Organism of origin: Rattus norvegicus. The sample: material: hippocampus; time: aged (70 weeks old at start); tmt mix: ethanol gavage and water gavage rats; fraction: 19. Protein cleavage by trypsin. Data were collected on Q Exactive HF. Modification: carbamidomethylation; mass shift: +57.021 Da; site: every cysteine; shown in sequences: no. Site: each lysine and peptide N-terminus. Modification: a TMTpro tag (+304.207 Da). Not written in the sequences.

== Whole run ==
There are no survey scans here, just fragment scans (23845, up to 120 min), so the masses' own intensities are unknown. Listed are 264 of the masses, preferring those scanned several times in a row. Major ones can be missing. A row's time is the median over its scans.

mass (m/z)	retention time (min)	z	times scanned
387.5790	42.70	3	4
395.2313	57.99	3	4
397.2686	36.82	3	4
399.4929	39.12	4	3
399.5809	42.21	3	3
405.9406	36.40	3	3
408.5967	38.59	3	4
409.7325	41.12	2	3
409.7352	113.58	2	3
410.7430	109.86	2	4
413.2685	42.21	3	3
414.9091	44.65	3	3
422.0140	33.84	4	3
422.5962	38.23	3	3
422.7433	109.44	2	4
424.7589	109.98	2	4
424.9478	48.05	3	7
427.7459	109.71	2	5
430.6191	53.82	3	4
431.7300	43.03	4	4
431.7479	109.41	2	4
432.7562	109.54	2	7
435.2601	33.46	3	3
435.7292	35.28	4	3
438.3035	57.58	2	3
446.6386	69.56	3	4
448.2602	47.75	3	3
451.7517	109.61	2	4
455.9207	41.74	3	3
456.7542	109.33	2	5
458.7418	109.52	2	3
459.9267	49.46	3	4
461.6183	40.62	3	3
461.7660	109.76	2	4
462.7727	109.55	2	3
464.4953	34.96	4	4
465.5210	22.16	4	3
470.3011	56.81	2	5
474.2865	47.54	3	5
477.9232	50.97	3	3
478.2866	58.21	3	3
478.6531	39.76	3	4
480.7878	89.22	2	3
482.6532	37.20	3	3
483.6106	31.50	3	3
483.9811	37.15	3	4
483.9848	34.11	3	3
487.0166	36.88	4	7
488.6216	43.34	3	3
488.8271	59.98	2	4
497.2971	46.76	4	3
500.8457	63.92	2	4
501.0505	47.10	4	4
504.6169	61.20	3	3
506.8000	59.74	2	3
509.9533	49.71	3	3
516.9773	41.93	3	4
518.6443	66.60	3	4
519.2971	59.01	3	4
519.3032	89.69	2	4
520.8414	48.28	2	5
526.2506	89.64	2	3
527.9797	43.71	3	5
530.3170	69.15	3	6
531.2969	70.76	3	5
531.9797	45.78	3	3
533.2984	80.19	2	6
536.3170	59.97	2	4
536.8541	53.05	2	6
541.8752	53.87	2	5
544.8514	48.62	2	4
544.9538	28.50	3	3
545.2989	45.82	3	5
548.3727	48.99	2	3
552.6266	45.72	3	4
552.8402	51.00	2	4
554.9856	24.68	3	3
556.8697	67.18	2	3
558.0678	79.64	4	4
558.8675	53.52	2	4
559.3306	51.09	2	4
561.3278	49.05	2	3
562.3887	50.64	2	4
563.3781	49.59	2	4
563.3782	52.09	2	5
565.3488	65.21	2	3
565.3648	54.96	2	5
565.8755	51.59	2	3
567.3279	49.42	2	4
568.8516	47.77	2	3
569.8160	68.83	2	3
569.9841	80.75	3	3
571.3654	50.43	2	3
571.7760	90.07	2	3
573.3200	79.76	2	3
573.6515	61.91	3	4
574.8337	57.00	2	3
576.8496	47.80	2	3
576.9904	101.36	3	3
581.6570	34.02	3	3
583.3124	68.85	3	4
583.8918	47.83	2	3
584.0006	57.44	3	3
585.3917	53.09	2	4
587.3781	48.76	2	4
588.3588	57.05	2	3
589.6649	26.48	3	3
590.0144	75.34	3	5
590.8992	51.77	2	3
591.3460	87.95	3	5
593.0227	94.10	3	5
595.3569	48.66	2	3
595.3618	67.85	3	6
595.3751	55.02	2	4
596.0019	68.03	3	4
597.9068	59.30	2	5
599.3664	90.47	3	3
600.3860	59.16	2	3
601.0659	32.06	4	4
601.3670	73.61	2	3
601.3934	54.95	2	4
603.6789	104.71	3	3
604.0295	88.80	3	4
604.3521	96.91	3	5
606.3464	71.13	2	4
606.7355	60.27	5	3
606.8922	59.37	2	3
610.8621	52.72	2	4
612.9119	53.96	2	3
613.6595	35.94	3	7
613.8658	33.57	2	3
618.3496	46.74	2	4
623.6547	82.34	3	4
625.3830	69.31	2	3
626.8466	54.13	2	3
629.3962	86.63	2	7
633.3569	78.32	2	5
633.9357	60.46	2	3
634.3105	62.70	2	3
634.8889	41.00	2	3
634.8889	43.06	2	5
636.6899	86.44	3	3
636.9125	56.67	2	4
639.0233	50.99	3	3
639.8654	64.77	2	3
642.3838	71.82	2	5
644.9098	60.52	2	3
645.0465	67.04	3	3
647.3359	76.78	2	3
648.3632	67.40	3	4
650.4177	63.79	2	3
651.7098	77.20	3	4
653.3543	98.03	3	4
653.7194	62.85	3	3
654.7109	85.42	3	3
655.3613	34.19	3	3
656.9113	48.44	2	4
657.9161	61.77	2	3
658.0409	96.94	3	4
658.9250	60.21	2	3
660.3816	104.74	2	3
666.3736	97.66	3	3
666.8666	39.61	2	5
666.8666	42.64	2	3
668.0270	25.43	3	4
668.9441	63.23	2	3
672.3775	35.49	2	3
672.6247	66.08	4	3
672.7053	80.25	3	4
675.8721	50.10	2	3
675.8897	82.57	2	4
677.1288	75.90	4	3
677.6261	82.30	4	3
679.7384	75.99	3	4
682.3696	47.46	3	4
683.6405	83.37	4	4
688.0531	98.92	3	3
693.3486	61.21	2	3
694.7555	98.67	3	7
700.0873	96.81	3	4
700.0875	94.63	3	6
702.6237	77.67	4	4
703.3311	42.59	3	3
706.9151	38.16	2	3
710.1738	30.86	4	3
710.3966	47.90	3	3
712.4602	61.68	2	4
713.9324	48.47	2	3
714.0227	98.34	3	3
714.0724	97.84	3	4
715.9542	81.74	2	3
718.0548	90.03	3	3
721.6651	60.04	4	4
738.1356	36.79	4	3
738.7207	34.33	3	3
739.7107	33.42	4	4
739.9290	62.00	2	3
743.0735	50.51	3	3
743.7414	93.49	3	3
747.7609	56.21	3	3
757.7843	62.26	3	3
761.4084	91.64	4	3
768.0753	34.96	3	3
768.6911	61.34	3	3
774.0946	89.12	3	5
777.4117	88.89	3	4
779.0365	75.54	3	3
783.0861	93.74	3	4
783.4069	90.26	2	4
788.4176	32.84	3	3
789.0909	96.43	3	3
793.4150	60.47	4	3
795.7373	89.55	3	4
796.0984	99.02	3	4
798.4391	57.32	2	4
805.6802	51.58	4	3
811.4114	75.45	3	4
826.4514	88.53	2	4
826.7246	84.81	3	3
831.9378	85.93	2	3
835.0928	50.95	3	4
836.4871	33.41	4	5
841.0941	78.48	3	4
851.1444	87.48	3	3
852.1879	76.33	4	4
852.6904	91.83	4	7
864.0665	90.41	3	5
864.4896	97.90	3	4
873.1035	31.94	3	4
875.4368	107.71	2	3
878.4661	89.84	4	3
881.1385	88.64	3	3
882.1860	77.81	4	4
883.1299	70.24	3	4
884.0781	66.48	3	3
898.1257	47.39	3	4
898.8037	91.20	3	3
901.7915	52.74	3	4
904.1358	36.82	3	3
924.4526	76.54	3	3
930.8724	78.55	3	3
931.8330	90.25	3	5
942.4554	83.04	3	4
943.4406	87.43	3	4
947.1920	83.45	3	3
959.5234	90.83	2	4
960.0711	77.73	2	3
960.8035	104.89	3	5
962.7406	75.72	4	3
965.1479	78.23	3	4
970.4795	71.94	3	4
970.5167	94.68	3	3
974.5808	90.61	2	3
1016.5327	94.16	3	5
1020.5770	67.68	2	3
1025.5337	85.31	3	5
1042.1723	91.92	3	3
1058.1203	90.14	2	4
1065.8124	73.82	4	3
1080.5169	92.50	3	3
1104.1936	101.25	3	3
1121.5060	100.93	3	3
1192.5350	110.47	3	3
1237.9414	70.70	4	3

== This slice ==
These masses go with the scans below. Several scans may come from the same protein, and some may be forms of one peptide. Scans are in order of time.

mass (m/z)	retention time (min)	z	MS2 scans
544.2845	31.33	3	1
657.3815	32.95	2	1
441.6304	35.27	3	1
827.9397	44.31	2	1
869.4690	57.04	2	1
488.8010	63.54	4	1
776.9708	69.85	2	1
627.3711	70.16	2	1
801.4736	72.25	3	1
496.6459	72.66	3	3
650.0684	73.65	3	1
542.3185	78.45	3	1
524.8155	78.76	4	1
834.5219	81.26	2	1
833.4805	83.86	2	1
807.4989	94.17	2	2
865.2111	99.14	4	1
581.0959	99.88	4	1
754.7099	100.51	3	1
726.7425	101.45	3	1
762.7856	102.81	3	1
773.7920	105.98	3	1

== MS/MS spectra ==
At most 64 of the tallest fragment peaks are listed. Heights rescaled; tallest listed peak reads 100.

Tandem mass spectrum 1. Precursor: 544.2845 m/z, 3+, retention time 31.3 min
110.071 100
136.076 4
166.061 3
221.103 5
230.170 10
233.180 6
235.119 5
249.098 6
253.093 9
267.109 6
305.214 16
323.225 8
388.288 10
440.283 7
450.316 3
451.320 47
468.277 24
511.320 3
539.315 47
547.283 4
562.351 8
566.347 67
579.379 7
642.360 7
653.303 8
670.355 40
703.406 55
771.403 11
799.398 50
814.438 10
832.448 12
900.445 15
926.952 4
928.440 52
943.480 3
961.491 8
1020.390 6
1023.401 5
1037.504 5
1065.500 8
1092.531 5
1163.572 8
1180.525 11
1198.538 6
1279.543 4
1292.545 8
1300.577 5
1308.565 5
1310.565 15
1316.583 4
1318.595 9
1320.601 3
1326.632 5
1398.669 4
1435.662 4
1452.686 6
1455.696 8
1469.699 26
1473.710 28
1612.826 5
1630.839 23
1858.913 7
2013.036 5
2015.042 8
Ions assigned: [(110.071, "immonium H"), (136.076, "immonium Y"), (249.098, "internal-EH-H2O"), (253.093, "internal-HD"), (267.109, "internal-EH"), (305.214, "cleaved tag"), (440.283, "a1+"), (451.320, "y1+"), (468.277, "b1+"), (511.320, "a2+"), (539.315, "b2+"), (566.347, "y2+"), (642.360, "a3+"), (670.355, "b3+"), (703.406, "y3+"), (771.403, "a4+"), (799.398, "b4+"), (814.438, "y4-H2O+"), (832.448, "y4+"), (900.445, "a5+"), (928.440, "b5+"), (943.480, "y5-H2O+"), (961.491, "y5+"), (1037.504, "a6+"), (1065.500, "b6+"), (1092.531, "y6+"), (1163.572, "y7+"), (1180.525, "b7+"), (1630.839, "parent+")]
Sequence: YAMEEHDK - 99%
Source protein: Protein unc-13 homolog A (Unc13a, Q62768)

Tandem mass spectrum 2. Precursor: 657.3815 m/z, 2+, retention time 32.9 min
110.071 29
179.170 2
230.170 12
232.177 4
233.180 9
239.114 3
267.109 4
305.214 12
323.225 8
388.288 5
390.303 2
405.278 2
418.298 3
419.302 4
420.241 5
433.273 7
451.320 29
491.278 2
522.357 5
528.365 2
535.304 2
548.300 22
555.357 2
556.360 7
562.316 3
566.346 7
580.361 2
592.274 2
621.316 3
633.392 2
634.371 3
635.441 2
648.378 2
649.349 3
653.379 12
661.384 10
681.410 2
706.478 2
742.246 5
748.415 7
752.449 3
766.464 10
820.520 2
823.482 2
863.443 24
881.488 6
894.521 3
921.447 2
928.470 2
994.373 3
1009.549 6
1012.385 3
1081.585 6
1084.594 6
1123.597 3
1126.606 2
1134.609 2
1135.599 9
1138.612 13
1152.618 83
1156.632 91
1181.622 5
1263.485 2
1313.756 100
Ions assigned: [(305.214, "cleaved tag"), (420.241, "b1+"), (451.320, "y1+"), (491.278, "b2+"), (562.316, "b3+"), (566.346, "y2+"), (648.378, "parent-H2O++"), (649.349, "b4+"), (748.415, "b5+"), (752.449, "y4+"), (823.482, "y5+"), (863.443, "b6+"), (894.521, "y6+"), (1313.756, "parent+")]
Sequence: DAASVDK - 75%
Source protein: Heterogeneous nuclear ribonucleoprotein D-like (Hnrnpdl, Q3SWU3), if the peptide is right

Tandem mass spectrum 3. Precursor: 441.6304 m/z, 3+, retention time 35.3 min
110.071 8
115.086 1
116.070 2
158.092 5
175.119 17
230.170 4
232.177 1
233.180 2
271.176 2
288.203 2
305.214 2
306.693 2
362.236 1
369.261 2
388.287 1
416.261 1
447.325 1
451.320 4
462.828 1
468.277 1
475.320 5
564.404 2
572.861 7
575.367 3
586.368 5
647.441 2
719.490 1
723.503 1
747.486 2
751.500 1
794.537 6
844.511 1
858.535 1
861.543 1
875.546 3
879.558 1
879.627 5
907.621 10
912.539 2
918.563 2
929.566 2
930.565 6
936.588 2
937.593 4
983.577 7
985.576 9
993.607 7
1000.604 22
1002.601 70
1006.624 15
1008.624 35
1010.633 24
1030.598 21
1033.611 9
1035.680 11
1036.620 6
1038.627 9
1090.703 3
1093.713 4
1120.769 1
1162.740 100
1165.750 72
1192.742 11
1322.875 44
Ions assigned: [(158.092, "y1-NH3+"), (175.119, "y1+"), (271.176, "y2-NH3+"), (288.203, "y2+"), (305.214, "cleaved tag"), (369.261, "b1++"), (416.261, "y4+"), (586.368, "y6+"), (879.627, "a3+"), (907.621, "b3+"), (1035.680, "b5+"), (1322.875, "parent+")]
Sequence: KAVAGLR - 40%
Source protein: Zinc finger protein 22 (Znf22, Q9ERU2), if the peptide is right

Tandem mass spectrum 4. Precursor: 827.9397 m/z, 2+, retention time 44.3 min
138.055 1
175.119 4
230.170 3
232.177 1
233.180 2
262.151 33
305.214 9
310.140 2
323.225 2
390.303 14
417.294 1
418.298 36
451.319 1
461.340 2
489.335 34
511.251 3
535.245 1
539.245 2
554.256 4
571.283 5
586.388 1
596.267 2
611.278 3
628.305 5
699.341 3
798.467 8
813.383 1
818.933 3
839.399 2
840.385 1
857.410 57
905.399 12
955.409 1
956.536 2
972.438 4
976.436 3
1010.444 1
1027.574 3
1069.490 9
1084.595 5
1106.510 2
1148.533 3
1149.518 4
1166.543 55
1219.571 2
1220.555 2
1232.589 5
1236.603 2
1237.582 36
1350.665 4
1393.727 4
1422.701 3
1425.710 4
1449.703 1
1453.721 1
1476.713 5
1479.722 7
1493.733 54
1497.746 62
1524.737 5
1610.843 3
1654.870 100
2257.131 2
Ions assigned: [(175.119, "y1+"), (262.151, "y2+"), (305.214, "cleaved tag"), (310.140, "internal-PPD"), (390.303, "a1+"), (418.298, "b1+"), (461.340, "a2+"), (489.335, "b2+"), (535.245, "y11++"), (539.245, "internal-PPDGTA"), (554.256, "y5-NH3+"), (571.283, "y5+"), (586.388, "b3+"), (611.278, "y6-NH3+"), (628.305, "y6+"), (699.341, "y7+"), (798.467, "b5+"), (818.933, "parent-H2O++"), (839.399, "y9-H2O+"), (840.385, "y9-NH3+"), (857.410, "y9+"), (955.409, "y10-NH3+"), (956.536, "b7+"), (972.438, "y10+"), (1027.574, "b8+"), (1069.490, "y11+"), (1084.595, "b9+"), (1148.533, "y12-H2O+"), (1149.518, "y12-NH3+"), (1166.543, "y12+"), (1219.571, "y13-H2O+"), (1220.555, "y13-NH3+"), (1237.582, "y13+"), (1393.727, "b12+"), (1654.870, "parent+")]
Sequence: IAPPDGTAGPPDSR - 99%
Source protein: HECT domain E3 ubiquitin protein ligase 4 (Hectd4, A0A8I5ZZM0)

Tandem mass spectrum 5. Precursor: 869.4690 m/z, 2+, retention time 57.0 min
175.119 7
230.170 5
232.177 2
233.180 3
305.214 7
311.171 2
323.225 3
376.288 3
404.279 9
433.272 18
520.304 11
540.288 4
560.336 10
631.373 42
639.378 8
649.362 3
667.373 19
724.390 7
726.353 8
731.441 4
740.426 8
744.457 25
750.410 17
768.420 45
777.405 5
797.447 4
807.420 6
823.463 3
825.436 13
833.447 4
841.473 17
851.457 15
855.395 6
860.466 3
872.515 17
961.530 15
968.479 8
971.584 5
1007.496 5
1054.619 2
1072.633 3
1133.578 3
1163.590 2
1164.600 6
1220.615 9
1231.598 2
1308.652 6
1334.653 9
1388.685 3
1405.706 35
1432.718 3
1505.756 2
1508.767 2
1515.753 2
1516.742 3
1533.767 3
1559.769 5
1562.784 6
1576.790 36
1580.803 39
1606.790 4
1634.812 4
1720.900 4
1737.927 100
Ions assigned: [(175.119, "y1+"), (305.214, "cleaved tag"), (376.288, "a1+"), (404.279, "b1+"), (731.441, "y7+"), (777.405, "b5+"), (860.466, "parent-H2O++"), (961.530, "y9+"), (1007.496, "b7+"), (1133.578, "y11+"), (1163.590, "b9+"), (1220.615, "y12+"), (1334.653, "y13+"), (1432.718, "b12-H2O+"), (1737.927, "parent+")]
Sequence: VNSGDTEVGSSLLR - 90%
Source protein: E3 ubiquitin-protein ligase MYCBP2 (Mycbp2, A0A8I6A4L1)

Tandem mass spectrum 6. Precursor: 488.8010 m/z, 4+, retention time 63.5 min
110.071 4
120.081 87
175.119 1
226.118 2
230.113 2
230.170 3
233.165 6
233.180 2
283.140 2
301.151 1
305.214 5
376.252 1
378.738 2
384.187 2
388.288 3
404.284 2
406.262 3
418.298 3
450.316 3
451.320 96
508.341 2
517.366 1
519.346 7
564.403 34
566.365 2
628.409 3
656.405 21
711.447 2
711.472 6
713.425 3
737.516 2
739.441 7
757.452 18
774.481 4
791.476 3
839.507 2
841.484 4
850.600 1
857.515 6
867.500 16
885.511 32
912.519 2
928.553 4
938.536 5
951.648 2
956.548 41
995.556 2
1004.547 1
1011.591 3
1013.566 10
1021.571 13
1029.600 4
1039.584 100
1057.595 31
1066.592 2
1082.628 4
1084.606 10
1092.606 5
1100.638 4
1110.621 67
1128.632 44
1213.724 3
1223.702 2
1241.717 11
Ions assigned: [(110.071, "immonium H"), (120.081, "immonium F"), (230.113, "internal-TQ"), (283.140, "internal-TQA-H2O"), (301.151, "internal-TQA"), (305.214, "cleaved tag"), (406.262, "b1+"), (451.320, "y1+"), (519.346, "b2+"), (564.403, "y2+"), (628.409, "a3+"), (656.405, "b3+"), (711.472, "y3+"), (739.441, "b4-H2O+"), (757.452, "b4+"), (857.515, "a5+"), (867.500, "b5-H2O+"), (885.511, "b5+"), (928.553, "a6+"), (938.536, "b6-H2O+"), (956.548, "b6+"), (1029.600, "a7+"), (1039.584, "b7-H2O+"), (1057.595, "b7+"), (1100.638, "a8+"), (1110.621, "b8-H2O+"), (1128.632, "b8+"), (1213.724, "a9+"), (1223.702, "b9-H2O+"), (1241.717, "b9+")]
Sequence: TLHTQATALFIK - 99%
Source protein: Acyl-coenzyme A thioesterase THEM4 (Them4, Q566R0)

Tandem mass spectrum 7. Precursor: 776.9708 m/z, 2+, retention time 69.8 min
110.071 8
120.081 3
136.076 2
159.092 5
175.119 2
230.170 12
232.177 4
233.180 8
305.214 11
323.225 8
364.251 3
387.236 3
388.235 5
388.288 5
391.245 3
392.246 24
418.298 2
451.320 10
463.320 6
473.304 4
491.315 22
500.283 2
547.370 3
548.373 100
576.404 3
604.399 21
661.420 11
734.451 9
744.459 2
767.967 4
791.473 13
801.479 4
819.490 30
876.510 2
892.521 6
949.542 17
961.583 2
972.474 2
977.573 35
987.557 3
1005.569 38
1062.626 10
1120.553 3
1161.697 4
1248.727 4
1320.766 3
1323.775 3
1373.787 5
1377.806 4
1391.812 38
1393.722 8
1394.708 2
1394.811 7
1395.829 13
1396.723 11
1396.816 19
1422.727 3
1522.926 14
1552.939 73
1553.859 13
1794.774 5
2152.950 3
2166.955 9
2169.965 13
Ions assigned: [(159.092, "immonium W"), (305.214, "cleaved tag"), (364.251, "a1+"), (392.246, "b1+"), (451.320, "y1+"), (463.320, "a2+"), (473.304, "b2-H2O+"), (491.315, "b2+"), (548.373, "y2+"), (576.404, "a3+"), (604.399, "b3+"), (661.420, "b4+"), (734.451, "y3+"), (744.459, "b5-H2O+"), (767.967, "parent-H2O++"), (791.473, "y4+"), (801.479, "b6-H2O+"), (819.490, "b6+"), (892.521, "y5+"), (949.542, "y6+"), (977.573, "a7+"), (987.557, "b7-H2O+"), (1005.569, "b7+"), (1062.626, "y7+"), (1161.697, "y8+"), (1552.939, "parent+")]
Sequence: SVLGTGWPK - 99%
Source protein: HECT domain E3 ubiquitin protein ligase 4 (Hectd4, A0A8I5ZZM0)

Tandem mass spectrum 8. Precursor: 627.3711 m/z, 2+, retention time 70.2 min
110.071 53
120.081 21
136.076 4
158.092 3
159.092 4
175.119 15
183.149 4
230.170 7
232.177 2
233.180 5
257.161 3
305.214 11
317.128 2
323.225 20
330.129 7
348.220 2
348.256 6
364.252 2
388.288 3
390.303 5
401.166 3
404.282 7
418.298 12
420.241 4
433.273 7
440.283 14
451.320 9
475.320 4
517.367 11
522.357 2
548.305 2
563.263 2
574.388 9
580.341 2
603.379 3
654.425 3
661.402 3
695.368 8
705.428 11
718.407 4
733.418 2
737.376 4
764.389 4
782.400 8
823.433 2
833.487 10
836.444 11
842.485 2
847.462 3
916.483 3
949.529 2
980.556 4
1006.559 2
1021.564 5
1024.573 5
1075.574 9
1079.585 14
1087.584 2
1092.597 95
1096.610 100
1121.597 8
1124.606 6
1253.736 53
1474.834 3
Ions assigned: [(120.081, "immonium F"), (158.092, "y1-NH3+"), (175.119, "y1+"), (257.161, "y2-NH3+"), (305.214, "cleaved tag"), (390.303, "a1+"), (418.298, "b1+"), (517.367, "b2+"), (574.388, "b3+"), (705.428, "b4+"), (737.376, "y6+"), (833.487, "b5+"), (836.444, "y7+"), (980.556, "b6+"), (1253.736, "parent+")]
Sequence: IVGMQFVR - 99%
Source protein: Dihydropyrimidine dehydrogenase [NADP(+)] (Dpyd, O89000)

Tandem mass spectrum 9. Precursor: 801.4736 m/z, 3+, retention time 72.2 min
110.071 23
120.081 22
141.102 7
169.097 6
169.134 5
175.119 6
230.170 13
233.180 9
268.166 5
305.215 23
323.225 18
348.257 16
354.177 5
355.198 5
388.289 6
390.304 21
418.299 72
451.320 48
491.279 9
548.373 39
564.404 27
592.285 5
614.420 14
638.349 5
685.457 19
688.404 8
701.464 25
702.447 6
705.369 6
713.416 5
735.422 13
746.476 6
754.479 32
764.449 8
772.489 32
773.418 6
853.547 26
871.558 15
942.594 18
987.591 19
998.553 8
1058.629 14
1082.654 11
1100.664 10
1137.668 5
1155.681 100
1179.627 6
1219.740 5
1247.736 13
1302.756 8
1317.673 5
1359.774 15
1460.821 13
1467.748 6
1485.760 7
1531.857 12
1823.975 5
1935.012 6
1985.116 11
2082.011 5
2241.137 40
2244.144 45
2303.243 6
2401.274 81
Ions assigned: [(110.071, "immonium H"), (120.081, "immonium F"), (141.102, "internal-PA-CO"), (169.097, "internal-PA"), (268.166, "internal-PVA"), (305.215, "cleaved tag"), (354.177, "internal-PAGQ"), (355.198, "internal-PVAS"), (390.304, "a1+"), (418.299, "b1+"), (451.320, "y1+"), (564.404, "y2+"), (592.285, "internal-PAGQTH"), (614.420, "b3+"), (685.457, "b4+"), (701.464, "y3+"), (754.479, "b5-H2O+"), (772.489, "b5+"), (853.547, "b6-H2O+"), (871.558, "b6+"), (942.594, "b7+"), (987.591, "y6+"), (1058.629, "y7+"), (1082.654, "b9-H2O+"), (1100.664, "b9+"), (1137.668, "y8-H2O+"), (1155.681, "y8+"), (1219.740, "a10+"), (1247.736, "b10+"), (1302.756, "y9+"), (1359.774, "y10+"), (1460.821, "y11+"), (1531.857, "y12+"), (1985.116, "y17+")]
Sequence: IPVASVATGFPAGQTHLK - 99%
Source protein: deoxyribose-phosphate aldolase (Dera, F1M1H0)

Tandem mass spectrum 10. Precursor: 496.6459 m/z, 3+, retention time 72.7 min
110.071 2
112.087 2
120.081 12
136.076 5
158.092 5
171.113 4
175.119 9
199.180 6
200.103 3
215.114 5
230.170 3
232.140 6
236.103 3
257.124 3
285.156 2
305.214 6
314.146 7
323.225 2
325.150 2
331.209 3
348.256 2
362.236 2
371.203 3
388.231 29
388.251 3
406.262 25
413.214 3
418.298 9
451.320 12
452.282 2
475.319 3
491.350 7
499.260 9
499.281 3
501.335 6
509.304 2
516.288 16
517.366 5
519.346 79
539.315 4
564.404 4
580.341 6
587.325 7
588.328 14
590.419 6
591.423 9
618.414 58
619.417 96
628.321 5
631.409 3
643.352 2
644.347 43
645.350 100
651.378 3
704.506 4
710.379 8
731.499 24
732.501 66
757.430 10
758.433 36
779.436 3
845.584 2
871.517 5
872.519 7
Ions assigned: [(112.087, "immonium R-NH3"), (158.092, "y1-NH3+"), (171.113, "internal-IG"), (175.119, "y1+"), (200.103, "internal-AQ"), (215.114, "y2-NH3+"), (232.140, "y2+"), (257.124, "internal-GAQ"), (285.156, "internal-QGV"), (305.214, "cleaved tag"), (314.146, "internal-GAQG"), (331.209, "y3+"), (371.203, "y4-NH3+"), (388.231, "y4+"), (406.262, "b1+"), (491.350, "a2+"), (499.260, "y5-NH3+"), (501.335, "b2-H2O+"), (516.288, "y5+"), (519.346, "b2+"), (587.325, "y6+"), (590.419, "a3+"), (618.414, "b3+"), (644.347, "y7+"), (731.499, "b4+"), (757.430, "y8+")]
Sequence: TLVLIGAQGVGR - 99%
Source protein: Protein associated with LIN7 2, MAGUK p55 family member (Pals2, B5DFE0)

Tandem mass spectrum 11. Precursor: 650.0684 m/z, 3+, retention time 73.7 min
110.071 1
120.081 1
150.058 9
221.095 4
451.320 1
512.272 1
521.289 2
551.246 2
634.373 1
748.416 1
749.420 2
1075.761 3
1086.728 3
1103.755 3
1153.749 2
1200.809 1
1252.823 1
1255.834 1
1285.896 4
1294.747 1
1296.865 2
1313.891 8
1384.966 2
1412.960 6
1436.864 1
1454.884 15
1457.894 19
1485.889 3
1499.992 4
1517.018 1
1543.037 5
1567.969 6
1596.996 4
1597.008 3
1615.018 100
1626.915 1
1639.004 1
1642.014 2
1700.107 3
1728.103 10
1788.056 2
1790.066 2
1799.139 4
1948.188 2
Ions assigned: [(150.058, "y1+"), (221.095, "y2+"), (512.272, "internal-PLVSD"), (1075.761, "a4+"), (1086.728, "b4-NH3+"), (1103.755, "b4+"), (1200.809, "b5+"), (1285.896, "a6+"), (1296.865, "b6-NH3+"), (1313.891, "b6+"), (1384.966, "a7+"), (1412.960, "b7+"), (1499.992, "b8+"), (1597.008, "b9-H2O+"), (1615.018, "b9+"), (1700.107, "a10+"), (1728.103, "b10+"), (1799.139, "b11+"), (1948.188, "parent+")]
Sequence: RKPIPLVSDLAM - 99%
Source protein: Protein unc-13 homolog A (Unc13a, Q62768)

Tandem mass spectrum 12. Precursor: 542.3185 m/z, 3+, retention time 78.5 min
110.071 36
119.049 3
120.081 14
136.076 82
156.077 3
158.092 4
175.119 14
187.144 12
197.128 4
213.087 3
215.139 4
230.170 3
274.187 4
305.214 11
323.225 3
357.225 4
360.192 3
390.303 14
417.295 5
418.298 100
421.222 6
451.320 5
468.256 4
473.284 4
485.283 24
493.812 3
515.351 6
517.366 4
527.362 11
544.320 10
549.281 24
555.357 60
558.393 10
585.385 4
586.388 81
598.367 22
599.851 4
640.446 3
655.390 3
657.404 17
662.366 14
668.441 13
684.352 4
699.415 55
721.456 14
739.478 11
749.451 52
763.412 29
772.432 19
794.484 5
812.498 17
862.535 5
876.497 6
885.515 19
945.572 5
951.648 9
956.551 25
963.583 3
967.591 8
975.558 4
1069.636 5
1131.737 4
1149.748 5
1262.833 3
Ions assigned: [(136.076, "immonium Y"), (158.092, "y1-NH3+"), (175.119, "y1+"), (187.144, "internal-LT-CO"), (197.128, "internal-LT-H2O"), (215.139, "internal-LT"), (274.187, "y2+"), (305.214, "cleaved tag"), (357.225, "y3-CH4SO+"), (390.303, "a1+"), (418.298, "b1+"), (421.222, "y3+"), (485.283, "y4-CH4SO+"), (515.351, "b2+"), (549.281, "y4+"), (558.393, "a3+"), (586.388, "b3+"), (598.367, "y5-CH4SO+"), (662.366, "y5+"), (699.415, "y6-CH4SO+"), (721.456, "a4+"), (749.451, "b4+"), (763.412, "y6+"), (812.498, "y7-CH4SO+"), (862.535, "b5+"), (876.497, "y7+"), (945.572, "b6-H2O+"), (963.583, "b6+"), (975.558, "y8-CH4SO+")]
Sequence: LPAYLTIQM(+15.99)VR - 99%
Source protein: Ubiquitin carboxyl-terminal hydrolase (Usp14, Q5U2N2)

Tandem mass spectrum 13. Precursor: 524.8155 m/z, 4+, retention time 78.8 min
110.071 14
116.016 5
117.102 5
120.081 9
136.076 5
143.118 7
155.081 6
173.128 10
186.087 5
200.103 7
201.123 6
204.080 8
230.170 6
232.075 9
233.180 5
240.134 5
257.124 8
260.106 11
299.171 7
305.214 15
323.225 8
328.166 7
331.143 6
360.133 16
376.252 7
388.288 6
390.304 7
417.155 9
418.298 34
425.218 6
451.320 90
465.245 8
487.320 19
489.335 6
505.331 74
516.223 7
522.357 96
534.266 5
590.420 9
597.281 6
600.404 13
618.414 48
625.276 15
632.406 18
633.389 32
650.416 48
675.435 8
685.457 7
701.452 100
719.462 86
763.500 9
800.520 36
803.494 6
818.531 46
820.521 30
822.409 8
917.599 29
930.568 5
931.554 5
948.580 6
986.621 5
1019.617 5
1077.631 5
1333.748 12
Ions assigned: [(173.128, "internal-SI-CO"), (186.087, "internal-QG"), (200.103, "internal-AQ"), (201.123, "internal-SI"), (204.080, "internal-CA-CO"), (232.075, "internal-CA"), (257.124, "internal-AQG"), (260.106, "internal-VC"), (299.171, "internal-QGL"), (305.214, "cleaved tag"), (331.143, "internal-VCA"), (360.133, "internal-CAQ"), (390.304, "a1+"), (417.155, "internal-CAQG"), (418.298, "b1+"), (451.320, "y1+"), (487.320, "b2-H2O+"), (505.331, "b2+"), (522.357, "y2+"), (590.420, "a3+"), (600.404, "b3-H2O+"), (618.414, "b3+"), (632.406, "y3-H2O+"), (633.389, "y3-NH3+"), (650.416, "y3+"), (701.452, "b4-H2O+"), (719.462, "b4+"), (763.500, "y4+"), (800.520, "b5-H2O+"), (803.494, "y5-NH3+"), (818.531, "b5+"), (820.521, "y5+"), (917.599, "b6+"), (931.554, "y6-NH3+"), (948.580, "y6+"), (1019.617, "y7+"), (1077.631, "b7+"), (1333.748, "b10+")]
Sequence: ISITVVCAQGLQAK - 99%
Source protein: Protein unc-13 homolog A (Unc13a, Q62768)

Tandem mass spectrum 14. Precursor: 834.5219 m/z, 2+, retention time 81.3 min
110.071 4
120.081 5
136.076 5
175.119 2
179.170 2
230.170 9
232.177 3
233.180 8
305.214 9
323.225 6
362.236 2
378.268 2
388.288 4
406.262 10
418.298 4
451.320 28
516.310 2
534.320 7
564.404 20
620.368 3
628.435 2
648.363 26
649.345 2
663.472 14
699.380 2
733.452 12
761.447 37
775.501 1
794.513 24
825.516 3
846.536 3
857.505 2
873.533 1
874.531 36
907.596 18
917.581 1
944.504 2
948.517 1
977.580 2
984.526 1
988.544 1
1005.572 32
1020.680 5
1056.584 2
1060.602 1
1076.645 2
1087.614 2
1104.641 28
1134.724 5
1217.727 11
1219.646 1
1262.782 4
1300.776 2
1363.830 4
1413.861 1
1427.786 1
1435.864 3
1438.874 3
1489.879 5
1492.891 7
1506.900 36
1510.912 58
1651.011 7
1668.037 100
Ions assigned: [(305.214, "cleaved tag"), (378.268, "a1+"), (406.262, "b1+"), (451.320, "y1+"), (516.310, "b2-H2O+"), (534.320, "b2+"), (564.404, "y2+"), (620.368, "a3+"), (648.363, "b3+"), (663.472, "y3+"), (733.452, "a4+"), (761.447, "b4+"), (794.513, "y4+"), (825.516, "parent-H2O++"), (846.536, "a5+"), (857.505, "b5-NH3+"), (874.531, "b5+"), (907.596, "y5+"), (977.580, "a6+"), (988.544, "b6-NH3+"), (1005.572, "b6+"), (1020.680, "y6+"), (1076.645, "a7+"), (1087.614, "b7-NH3+"), (1104.641, "b7+"), (1134.724, "y7+"), (1217.727, "b8+"), (1262.782, "y8+"), (1668.037, "parent+")]
Sequence: TQNIIMVLK - 99%
Source protein: Protein unc-13 homolog A (Unc13a, Q62768)

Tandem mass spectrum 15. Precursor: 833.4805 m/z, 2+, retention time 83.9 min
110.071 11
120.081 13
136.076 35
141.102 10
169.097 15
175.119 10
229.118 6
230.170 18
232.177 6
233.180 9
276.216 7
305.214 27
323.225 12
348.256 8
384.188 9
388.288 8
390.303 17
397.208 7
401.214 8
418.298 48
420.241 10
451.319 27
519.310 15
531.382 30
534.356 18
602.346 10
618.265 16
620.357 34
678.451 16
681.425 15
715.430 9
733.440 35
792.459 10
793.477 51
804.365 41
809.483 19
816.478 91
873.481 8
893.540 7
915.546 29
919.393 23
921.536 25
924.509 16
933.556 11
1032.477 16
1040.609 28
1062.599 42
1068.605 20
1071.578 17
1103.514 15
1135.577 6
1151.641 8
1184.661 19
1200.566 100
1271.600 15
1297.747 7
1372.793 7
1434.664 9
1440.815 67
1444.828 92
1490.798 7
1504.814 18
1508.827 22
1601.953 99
Ions assigned: [(120.081, "immonium F"), (305.214, "cleaved tag"), (390.303, "a1+"), (418.298, "b1+"), (451.319, "y1+"), (531.382, "b2+"), (534.356, "y2-CH4SO+"), (678.451, "b3+"), (681.425, "y3-CH4SO+"), (793.477, "b4+"), (809.483, "y4-CH4SO+"), (873.481, "y4+"), (893.540, "a5+"), (921.536, "b5+"), (924.509, "y5-CH4SO+"), (1040.609, "a6+"), (1068.605, "b6+"), (1071.578, "y6-CH4SO+"), (1135.577, "y6+"), (1151.641, "b7-CH4SO+"), (1184.661, "y7-CH4SO+")]
Sequence: LLFDQFM(+15.99)K - 99%
Source protein: Acyl-coenzyme A thioesterase THEM4 (Them4, Q566R0)
Apparently also in the isolation window: DVTLTVEYAPALDSVGCPER [z=3] - y1+ 175.119, y3+ 401.214, b2+ 519.310, y5+ 618.265, b3+ 620.357, b4+ 733.440, y7+ 804.365, y8+ 919.393, b6+ 933.556, y9+ 1032.477, b7+ 1062.599, y10+ 1103.514, y11+ 1200.566, y12+ 1271.600, y13+ 1434.664

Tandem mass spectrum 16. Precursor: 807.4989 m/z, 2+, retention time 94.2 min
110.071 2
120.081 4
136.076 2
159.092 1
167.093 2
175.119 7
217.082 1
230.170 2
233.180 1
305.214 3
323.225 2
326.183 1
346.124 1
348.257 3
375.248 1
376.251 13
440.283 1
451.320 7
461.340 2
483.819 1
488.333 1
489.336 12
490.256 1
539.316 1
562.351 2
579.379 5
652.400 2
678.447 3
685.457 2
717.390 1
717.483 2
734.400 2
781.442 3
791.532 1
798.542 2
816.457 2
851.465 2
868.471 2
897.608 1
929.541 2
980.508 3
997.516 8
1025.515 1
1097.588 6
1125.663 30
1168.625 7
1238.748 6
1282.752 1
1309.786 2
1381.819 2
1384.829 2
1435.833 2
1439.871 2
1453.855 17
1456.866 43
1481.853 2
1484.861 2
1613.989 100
Ions assigned: [(175.119, "y1+"), (305.214, "cleaved tag"), (348.257, "a1+"), (376.251, "b1+"), (461.340, "a2+"), (489.336, "b2+"), (685.457, "b4+"), (717.390, "y6+"), (798.542, "b5+"), (816.457, "y7+"), (897.608, "b6+"), (929.541, "y8+"), (1125.663, "y10+"), (1238.748, "y11+"), (1439.871, "b11+"), (1613.989, "parent+")]
Sequence: AIPVLVSVLQDR - 99%
Source protein: Deoxyhypusine hydroxylase (Dohh, Q5PPJ4)
Apparently also in the isolation window: AYLESEVAISEELVQK [z=3] - y1+ 451.320, b2+ 539.316, y2+ 579.379, b3+ 652.400, y3+ 678.447, b4+ 781.442, y4+ 791.532, b5+ 868.471, b6+ 997.516

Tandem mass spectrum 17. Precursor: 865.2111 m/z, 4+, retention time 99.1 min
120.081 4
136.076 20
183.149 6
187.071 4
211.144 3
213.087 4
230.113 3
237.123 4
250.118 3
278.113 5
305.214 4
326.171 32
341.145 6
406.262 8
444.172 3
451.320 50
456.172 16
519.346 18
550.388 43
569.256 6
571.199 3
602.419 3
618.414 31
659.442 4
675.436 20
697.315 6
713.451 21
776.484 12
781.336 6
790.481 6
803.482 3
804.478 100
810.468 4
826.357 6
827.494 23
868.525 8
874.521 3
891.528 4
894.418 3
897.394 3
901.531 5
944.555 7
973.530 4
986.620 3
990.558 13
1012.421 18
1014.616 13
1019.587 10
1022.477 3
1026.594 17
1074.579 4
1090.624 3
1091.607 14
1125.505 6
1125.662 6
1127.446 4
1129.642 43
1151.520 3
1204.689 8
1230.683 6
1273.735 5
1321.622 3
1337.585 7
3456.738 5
Ions assigned: [(136.076, "immonium Y"), (183.149, "internal-PL-CO"), (187.071, "internal-GE"), (211.144, "internal-PL"), (213.087, "internal-DP"), (250.118, "internal-YN-CO"), (278.113, "internal-YN"), (305.214, "cleaved tag"), (326.171, "internal-PLD"), (341.145, "internal-PDQ"), (406.262, "b1+"), (444.172, "internal-QEAD"), (451.320, "y1+"), (456.172, "internal-DPDQ"), (519.346, "b2+"), (550.388, "y2+"), (569.256, "internal-PDQDL"), (618.414, "b3+"), (675.436, "b4+"), (697.315, "internal-PDQDLQ"), (713.451, "y3+"), (776.484, "a5+"), (804.478, "b5+"), (810.468, "y4-NH3+"), (827.494, "y4+"), (901.531, "b6+"), (973.530, "y5-NH3+"), (986.620, "a7+"), (990.558, "y5+"), (1014.616, "b7+"), (1074.579, "y6-NH3+"), (1091.607, "y6+"), (1129.642, "b8+"), (1204.689, "y7+")]
Sequence: TLVGEPLDPDQDLQEADILTYNYVK - 99%
Source protein: HECT domain E3 ubiquitin protein ligase 4 (Hectd4, A0A8I5ZZM0)
Apparently also in the isolation window: ALIGMTAGATGAFVGTPAEVALIR [z=3] - b3+ 602.419, b4+ 659.442, b5+ 790.481, y8+ 868.525, b6+ 891.528, b8+ 1019.587, y10+ 1026.594, b9+ 1090.624, y11+ 1125.662

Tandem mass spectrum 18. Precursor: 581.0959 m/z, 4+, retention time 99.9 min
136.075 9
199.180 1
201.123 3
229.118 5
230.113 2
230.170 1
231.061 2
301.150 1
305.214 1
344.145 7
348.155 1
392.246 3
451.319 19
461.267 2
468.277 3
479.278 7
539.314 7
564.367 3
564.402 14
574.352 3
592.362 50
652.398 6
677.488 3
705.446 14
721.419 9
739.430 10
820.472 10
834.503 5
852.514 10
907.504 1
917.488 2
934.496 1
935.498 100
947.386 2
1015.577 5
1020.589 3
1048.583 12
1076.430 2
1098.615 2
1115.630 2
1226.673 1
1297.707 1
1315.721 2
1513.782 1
Ions assigned: [(136.075, "immonium Y"), (301.150, "internal-TQA"), (305.214, "cleaved tag"), (451.319, "y1+"), (468.277, "b1+"), (539.314, "b2+"), (564.402, "y2+"), (652.398, "b3+"), (677.488, "y3+"), (721.419, "b4-H2O+"), (739.430, "b4+"), (834.503, "b5-H2O+"), (852.514, "b5+"), (1015.577, "b6+"), (1098.615, "b7-H2O+"), (1226.673, "b8-H2O+"), (1297.707, "b9-H2O+"), (1315.721, "b9+"), (1513.782, "b11-H2O+")]
Sequence: YALSLYTQATDLLIK - 99%
Source protein: Protein unc-13 homolog A (Unc13a, Q62768)

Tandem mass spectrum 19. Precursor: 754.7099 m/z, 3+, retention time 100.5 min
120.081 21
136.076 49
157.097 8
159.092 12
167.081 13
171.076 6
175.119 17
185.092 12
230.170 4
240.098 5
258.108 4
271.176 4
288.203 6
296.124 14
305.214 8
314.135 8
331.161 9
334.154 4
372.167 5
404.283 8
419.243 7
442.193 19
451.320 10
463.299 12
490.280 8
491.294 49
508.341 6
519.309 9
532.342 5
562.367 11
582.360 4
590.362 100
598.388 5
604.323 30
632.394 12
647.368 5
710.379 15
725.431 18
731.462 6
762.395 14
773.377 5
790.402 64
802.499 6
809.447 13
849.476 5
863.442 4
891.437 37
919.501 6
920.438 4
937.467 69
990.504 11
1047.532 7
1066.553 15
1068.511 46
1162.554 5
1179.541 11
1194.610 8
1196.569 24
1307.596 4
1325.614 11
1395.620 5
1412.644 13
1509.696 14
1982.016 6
Ions assigned: [(120.081, "immonium F"), (136.076, "immonium Y"), (157.097, "internal-PS-CO"), (159.092, "immonium W"), (167.081, "internal-PS-H2O"), (175.119, "y1+"), (185.092, "internal-PS"), (240.098, "internal-EQ-H2O"), (258.108, "internal-EQ"), (271.176, "y2-NH3+"), (288.203, "y2+"), (296.124, "internal-PSE-H2O"), (305.214, "cleaved tag"), (314.135, "internal-PSE"), (334.154, "internal-FW"), (372.167, "internal-WNA"), (419.243, "y3+"), (442.193, "internal-PSEQ"), (463.299, "a1+"), (490.280, "y4+"), (491.294, "b1+"), (562.367, "a2+"), (590.362, "b2+"), (604.323, "y5+"), (725.431, "a3+"), (773.377, "y6-NH3+"), (790.402, "y6+"), (919.501, "b5-H2O+"), (920.438, "y7-NH3+"), (937.467, "y7+"), (1066.553, "b6+"), (1068.511, "y8+"), (1179.541, "y9-NH3+"), (1194.610, "b7+"), (1196.569, "y9+"), (1307.596, "y10-H2O+"), (1325.614, "y10+"), (1395.620, "y11-NH3+"), (1412.644, "y11+"), (1509.696, "y12+")]
Sequence: WVYPSEQMFWNAMLR - 99%
Source protein: Holocytochrome c-type synthase (Hccs, D3ZL85)

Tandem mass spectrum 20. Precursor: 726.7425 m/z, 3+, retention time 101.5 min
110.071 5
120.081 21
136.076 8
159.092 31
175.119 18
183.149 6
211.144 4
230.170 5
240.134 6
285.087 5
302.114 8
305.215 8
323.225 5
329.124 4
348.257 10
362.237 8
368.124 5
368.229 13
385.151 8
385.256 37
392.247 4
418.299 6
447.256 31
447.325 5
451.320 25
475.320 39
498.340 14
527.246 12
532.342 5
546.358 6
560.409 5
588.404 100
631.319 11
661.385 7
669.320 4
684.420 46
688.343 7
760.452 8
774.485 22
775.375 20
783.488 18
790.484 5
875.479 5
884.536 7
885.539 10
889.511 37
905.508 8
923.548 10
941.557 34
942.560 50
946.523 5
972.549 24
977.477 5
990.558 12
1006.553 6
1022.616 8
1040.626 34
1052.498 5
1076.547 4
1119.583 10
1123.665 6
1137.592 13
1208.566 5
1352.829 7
Ions assigned: [(159.092, "immonium W"), (175.119, "y1+"), (183.149, "internal-IP-CO"), (211.144, "internal-IP"), (302.114, "internal-WD"), (305.215, "cleaved tag"), (362.237, "b1+"), (368.229, "y3-NH3+"), (385.256, "y3+"), (392.247, "y6++"), (447.325, "a2+"), (475.320, "b2+"), (498.340, "y4+"), (560.409, "a3+"), (588.404, "b3+"), (684.420, "y5+"), (774.485, "b4+"), (783.488, "y6+"), (884.536, "y7+"), (885.539, "y7+ isotope"), (889.511, "b5+"), (923.548, "y8-H2O+"), (941.557, "y8+"), (942.560, "y8+ isotope"), (972.549, "b6-H2O+"), (990.558, "b6+"), (1022.616, "y9-H2O+"), (1040.626, "y9+"), (1119.583, "b7-H2O+"), (1123.665, "y10-CH4SO+"), (1137.592, "b7+")]
Sequence: GLIWDTM(+15.99)VGTVWIPLR picked at isotope +1 - 99%
Source protein: Protein unc-13 homolog A (Unc13a, Q62768)

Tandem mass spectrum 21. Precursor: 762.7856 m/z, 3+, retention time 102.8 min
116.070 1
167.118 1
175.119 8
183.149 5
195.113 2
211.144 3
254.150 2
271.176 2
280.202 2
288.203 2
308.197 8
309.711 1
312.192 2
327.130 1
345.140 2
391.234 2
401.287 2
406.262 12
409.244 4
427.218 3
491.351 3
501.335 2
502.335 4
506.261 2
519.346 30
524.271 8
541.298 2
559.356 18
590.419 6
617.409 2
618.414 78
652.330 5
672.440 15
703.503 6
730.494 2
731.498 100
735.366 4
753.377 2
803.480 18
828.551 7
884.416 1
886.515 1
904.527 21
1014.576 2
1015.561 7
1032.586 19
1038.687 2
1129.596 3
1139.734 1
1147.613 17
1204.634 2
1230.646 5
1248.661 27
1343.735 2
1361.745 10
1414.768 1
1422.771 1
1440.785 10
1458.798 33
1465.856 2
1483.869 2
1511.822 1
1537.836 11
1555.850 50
Ions assigned: [(167.118, "internal-PP-CO"), (175.119, "y1+"), (183.149, "internal-LP-CO"), (195.113, "internal-PP"), (211.144, "internal-LP"), (271.176, "y2-NH3+"), (288.203, "y2+"), (308.197, "internal-LPP"), (312.192, "internal-PLT"), (327.130, "internal-TDQ-H2O"), (345.140, "internal-TDQ"), (401.287, "y3+"), (406.262, "b1+"), (409.244, "internal-PPLT"), (427.218, "internal-PLTD"), (491.351, "a2+"), (501.335, "b2-H2O+"), (502.335, "y4+"), (519.346, "b2+"), (524.271, "internal-PPLTD"), (559.356, "y5+"), (590.419, "a3+"), (618.414, "b3+"), (652.330, "internal-PPLTDQ"), (672.440, "y6+"), (703.503, "a4+"), (731.498, "b4+"), (803.480, "y7+"), (828.551, "b5+"), (886.515, "y8-H2O+"), (904.527, "y8+"), (1014.576, "y9-H2O+"), (1015.561, "y9-NH3+"), (1032.586, "y9+"), (1038.687, "b7+"), (1129.596, "y10-H2O+"), (1139.734, "b8+"), (1147.613, "y10+"), (1230.646, "y11-H2O+"), (1248.661, "y11+"), (1343.735, "y12-H2O+"), (1361.745, "y12+"), (1440.785, "y13-H2O+"), (1458.798, "y13+"), (1465.856, "b11-H2O+"), (1483.869, "b11+"), (1537.836, "y14-H2O+"), (1555.850, "y14+")]
Sequence: TIVLPPLTDQTMIGTLLR - 99%
Source protein: Protein unc-13 homolog A (Unc13a, Q62768)

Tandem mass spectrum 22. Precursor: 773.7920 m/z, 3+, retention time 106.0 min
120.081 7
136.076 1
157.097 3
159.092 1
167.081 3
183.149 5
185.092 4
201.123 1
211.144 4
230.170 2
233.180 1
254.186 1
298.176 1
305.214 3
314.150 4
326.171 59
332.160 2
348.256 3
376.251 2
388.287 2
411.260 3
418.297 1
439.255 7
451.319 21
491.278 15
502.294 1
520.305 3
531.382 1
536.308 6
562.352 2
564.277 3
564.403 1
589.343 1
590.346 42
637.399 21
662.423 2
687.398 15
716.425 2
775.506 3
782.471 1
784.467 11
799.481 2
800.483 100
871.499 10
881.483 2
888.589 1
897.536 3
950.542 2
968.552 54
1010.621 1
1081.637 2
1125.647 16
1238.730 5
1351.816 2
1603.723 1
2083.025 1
Ions assigned: [(120.081, "immonium F"), (157.097, "internal-PS-CO"), (159.092, "immonium W"), (167.081, "internal-PS-H2O"), (183.149, "internal-PL-CO"), (185.092, "internal-PS"), (211.144, "internal-PL"), (298.176, "internal-LPS"), (305.214, "cleaved tag"), (314.150, "internal-PSF-H2O"), (326.171, "internal-PLD"), (332.160, "internal-PSF"), (348.256, "a1+"), (376.251, "b1+"), (411.260, "internal-LLPS"), (439.255, "internal-LPLD"), (451.319, "y1+"), (491.278, "b2+"), (536.308, "internal-PLPLD"), (562.352, "a3+"), (590.346, "b3+"), (637.399, "y2+"), (687.398, "b4+"), (782.471, "b5-H2O+"), (784.467, "y3+"), (800.483, "b5+"), (871.499, "y4+"), (897.536, "b6+"), (950.542, "y5-H2O+"), (968.552, "y5+"), (1010.621, "b7+"), (1081.637, "y6+"), (1125.647, "b8+"), (1238.730, "b9+"), (1351.816, "b10+")]
Sequence: ADVPLPLDLLPSFWK - 99%
Source protein: HECT domain E3 ubiquitin protein ligase 4 (Hectd4, A0A8I5ZZM0)

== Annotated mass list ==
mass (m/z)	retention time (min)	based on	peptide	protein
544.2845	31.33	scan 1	YAMEEHDK	Unc13a
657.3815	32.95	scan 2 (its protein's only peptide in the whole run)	DAASVDK (uncertain)	Hnrnpdl, if the peptide is right (rests on one peptide)
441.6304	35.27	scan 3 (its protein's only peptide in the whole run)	KAVAGLR (only a guess)	Znf22, if the peptide is right (rests on one peptide)
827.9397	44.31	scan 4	IAPPDGTAGPPDSR	Hectd4
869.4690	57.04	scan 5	VNSGDTEVGSSLLR	Mycbp2
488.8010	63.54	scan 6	TLHTQATALFIK	Them4
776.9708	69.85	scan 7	SVLGTGWPK	Hectd4
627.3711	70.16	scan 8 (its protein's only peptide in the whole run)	IVGMQFVR	Dpyd (rests on one peptide)
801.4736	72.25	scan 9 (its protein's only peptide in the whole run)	IPVASVATGFPAGQTHLK	Dera (rests on one peptide)
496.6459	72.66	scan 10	TLVLIGAQGVGR	Pals2
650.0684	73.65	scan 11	RKPIPLVSDLAM	Unc13a
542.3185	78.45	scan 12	LPAYLTIQM(+15.99)VR	Usp14
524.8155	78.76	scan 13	ISITVVCAQGLQAK	Unc13a
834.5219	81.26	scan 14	TQNIIMVLK	Unc13a
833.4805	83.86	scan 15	LLFDQFM(+15.99)K	Them4
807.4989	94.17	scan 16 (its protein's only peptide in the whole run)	AIPVLVSVLQDR	Dohh (rests on one peptide)
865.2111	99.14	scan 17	TLVGEPLDPDQDLQEADILTYNYVK	Hectd4
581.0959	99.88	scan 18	YALSLYTQATDLLIK	Unc13a
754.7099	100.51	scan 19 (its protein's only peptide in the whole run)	WVYPSEQMFWNAMLR	Hccs (rests on one peptide)
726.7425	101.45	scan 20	GLIWDTM(+15.99)VGTVWIPLR picked at isotope +1	Unc13a
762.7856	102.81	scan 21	TIVLPPLTDQTMIGTLLR	Unc13a
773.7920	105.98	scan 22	ADVPLPLDLLPSFWK	Hectd4

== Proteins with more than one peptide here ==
- Scans 1, 11, 13, 14, 18, 20 and 21: 7 peptides of Protein unc-13 homolog A (Unc13a, Q62768). These scans cover residues 68-83, 510-521, 633-641, 691-704, 1110-1117, 1402-1419 and 1509-1523 of its 1735 residues.
- Scans 4, 7, 17 and 22: 4 peptides of HECT domain E3 ubiquitin protein ligase 4 (Hectd4, A0A8I5ZZM0). These scans cover residues 1221-1229, 4224-4263 and 4454-4467 of its 4506 residues.
- Scans 6 and 15: 2 peptides of Acyl-coenzyme A thioesterase THEM4 (Them4, Q566R0). These scans cover residues 50-57 and 211-222 of its 230 residues.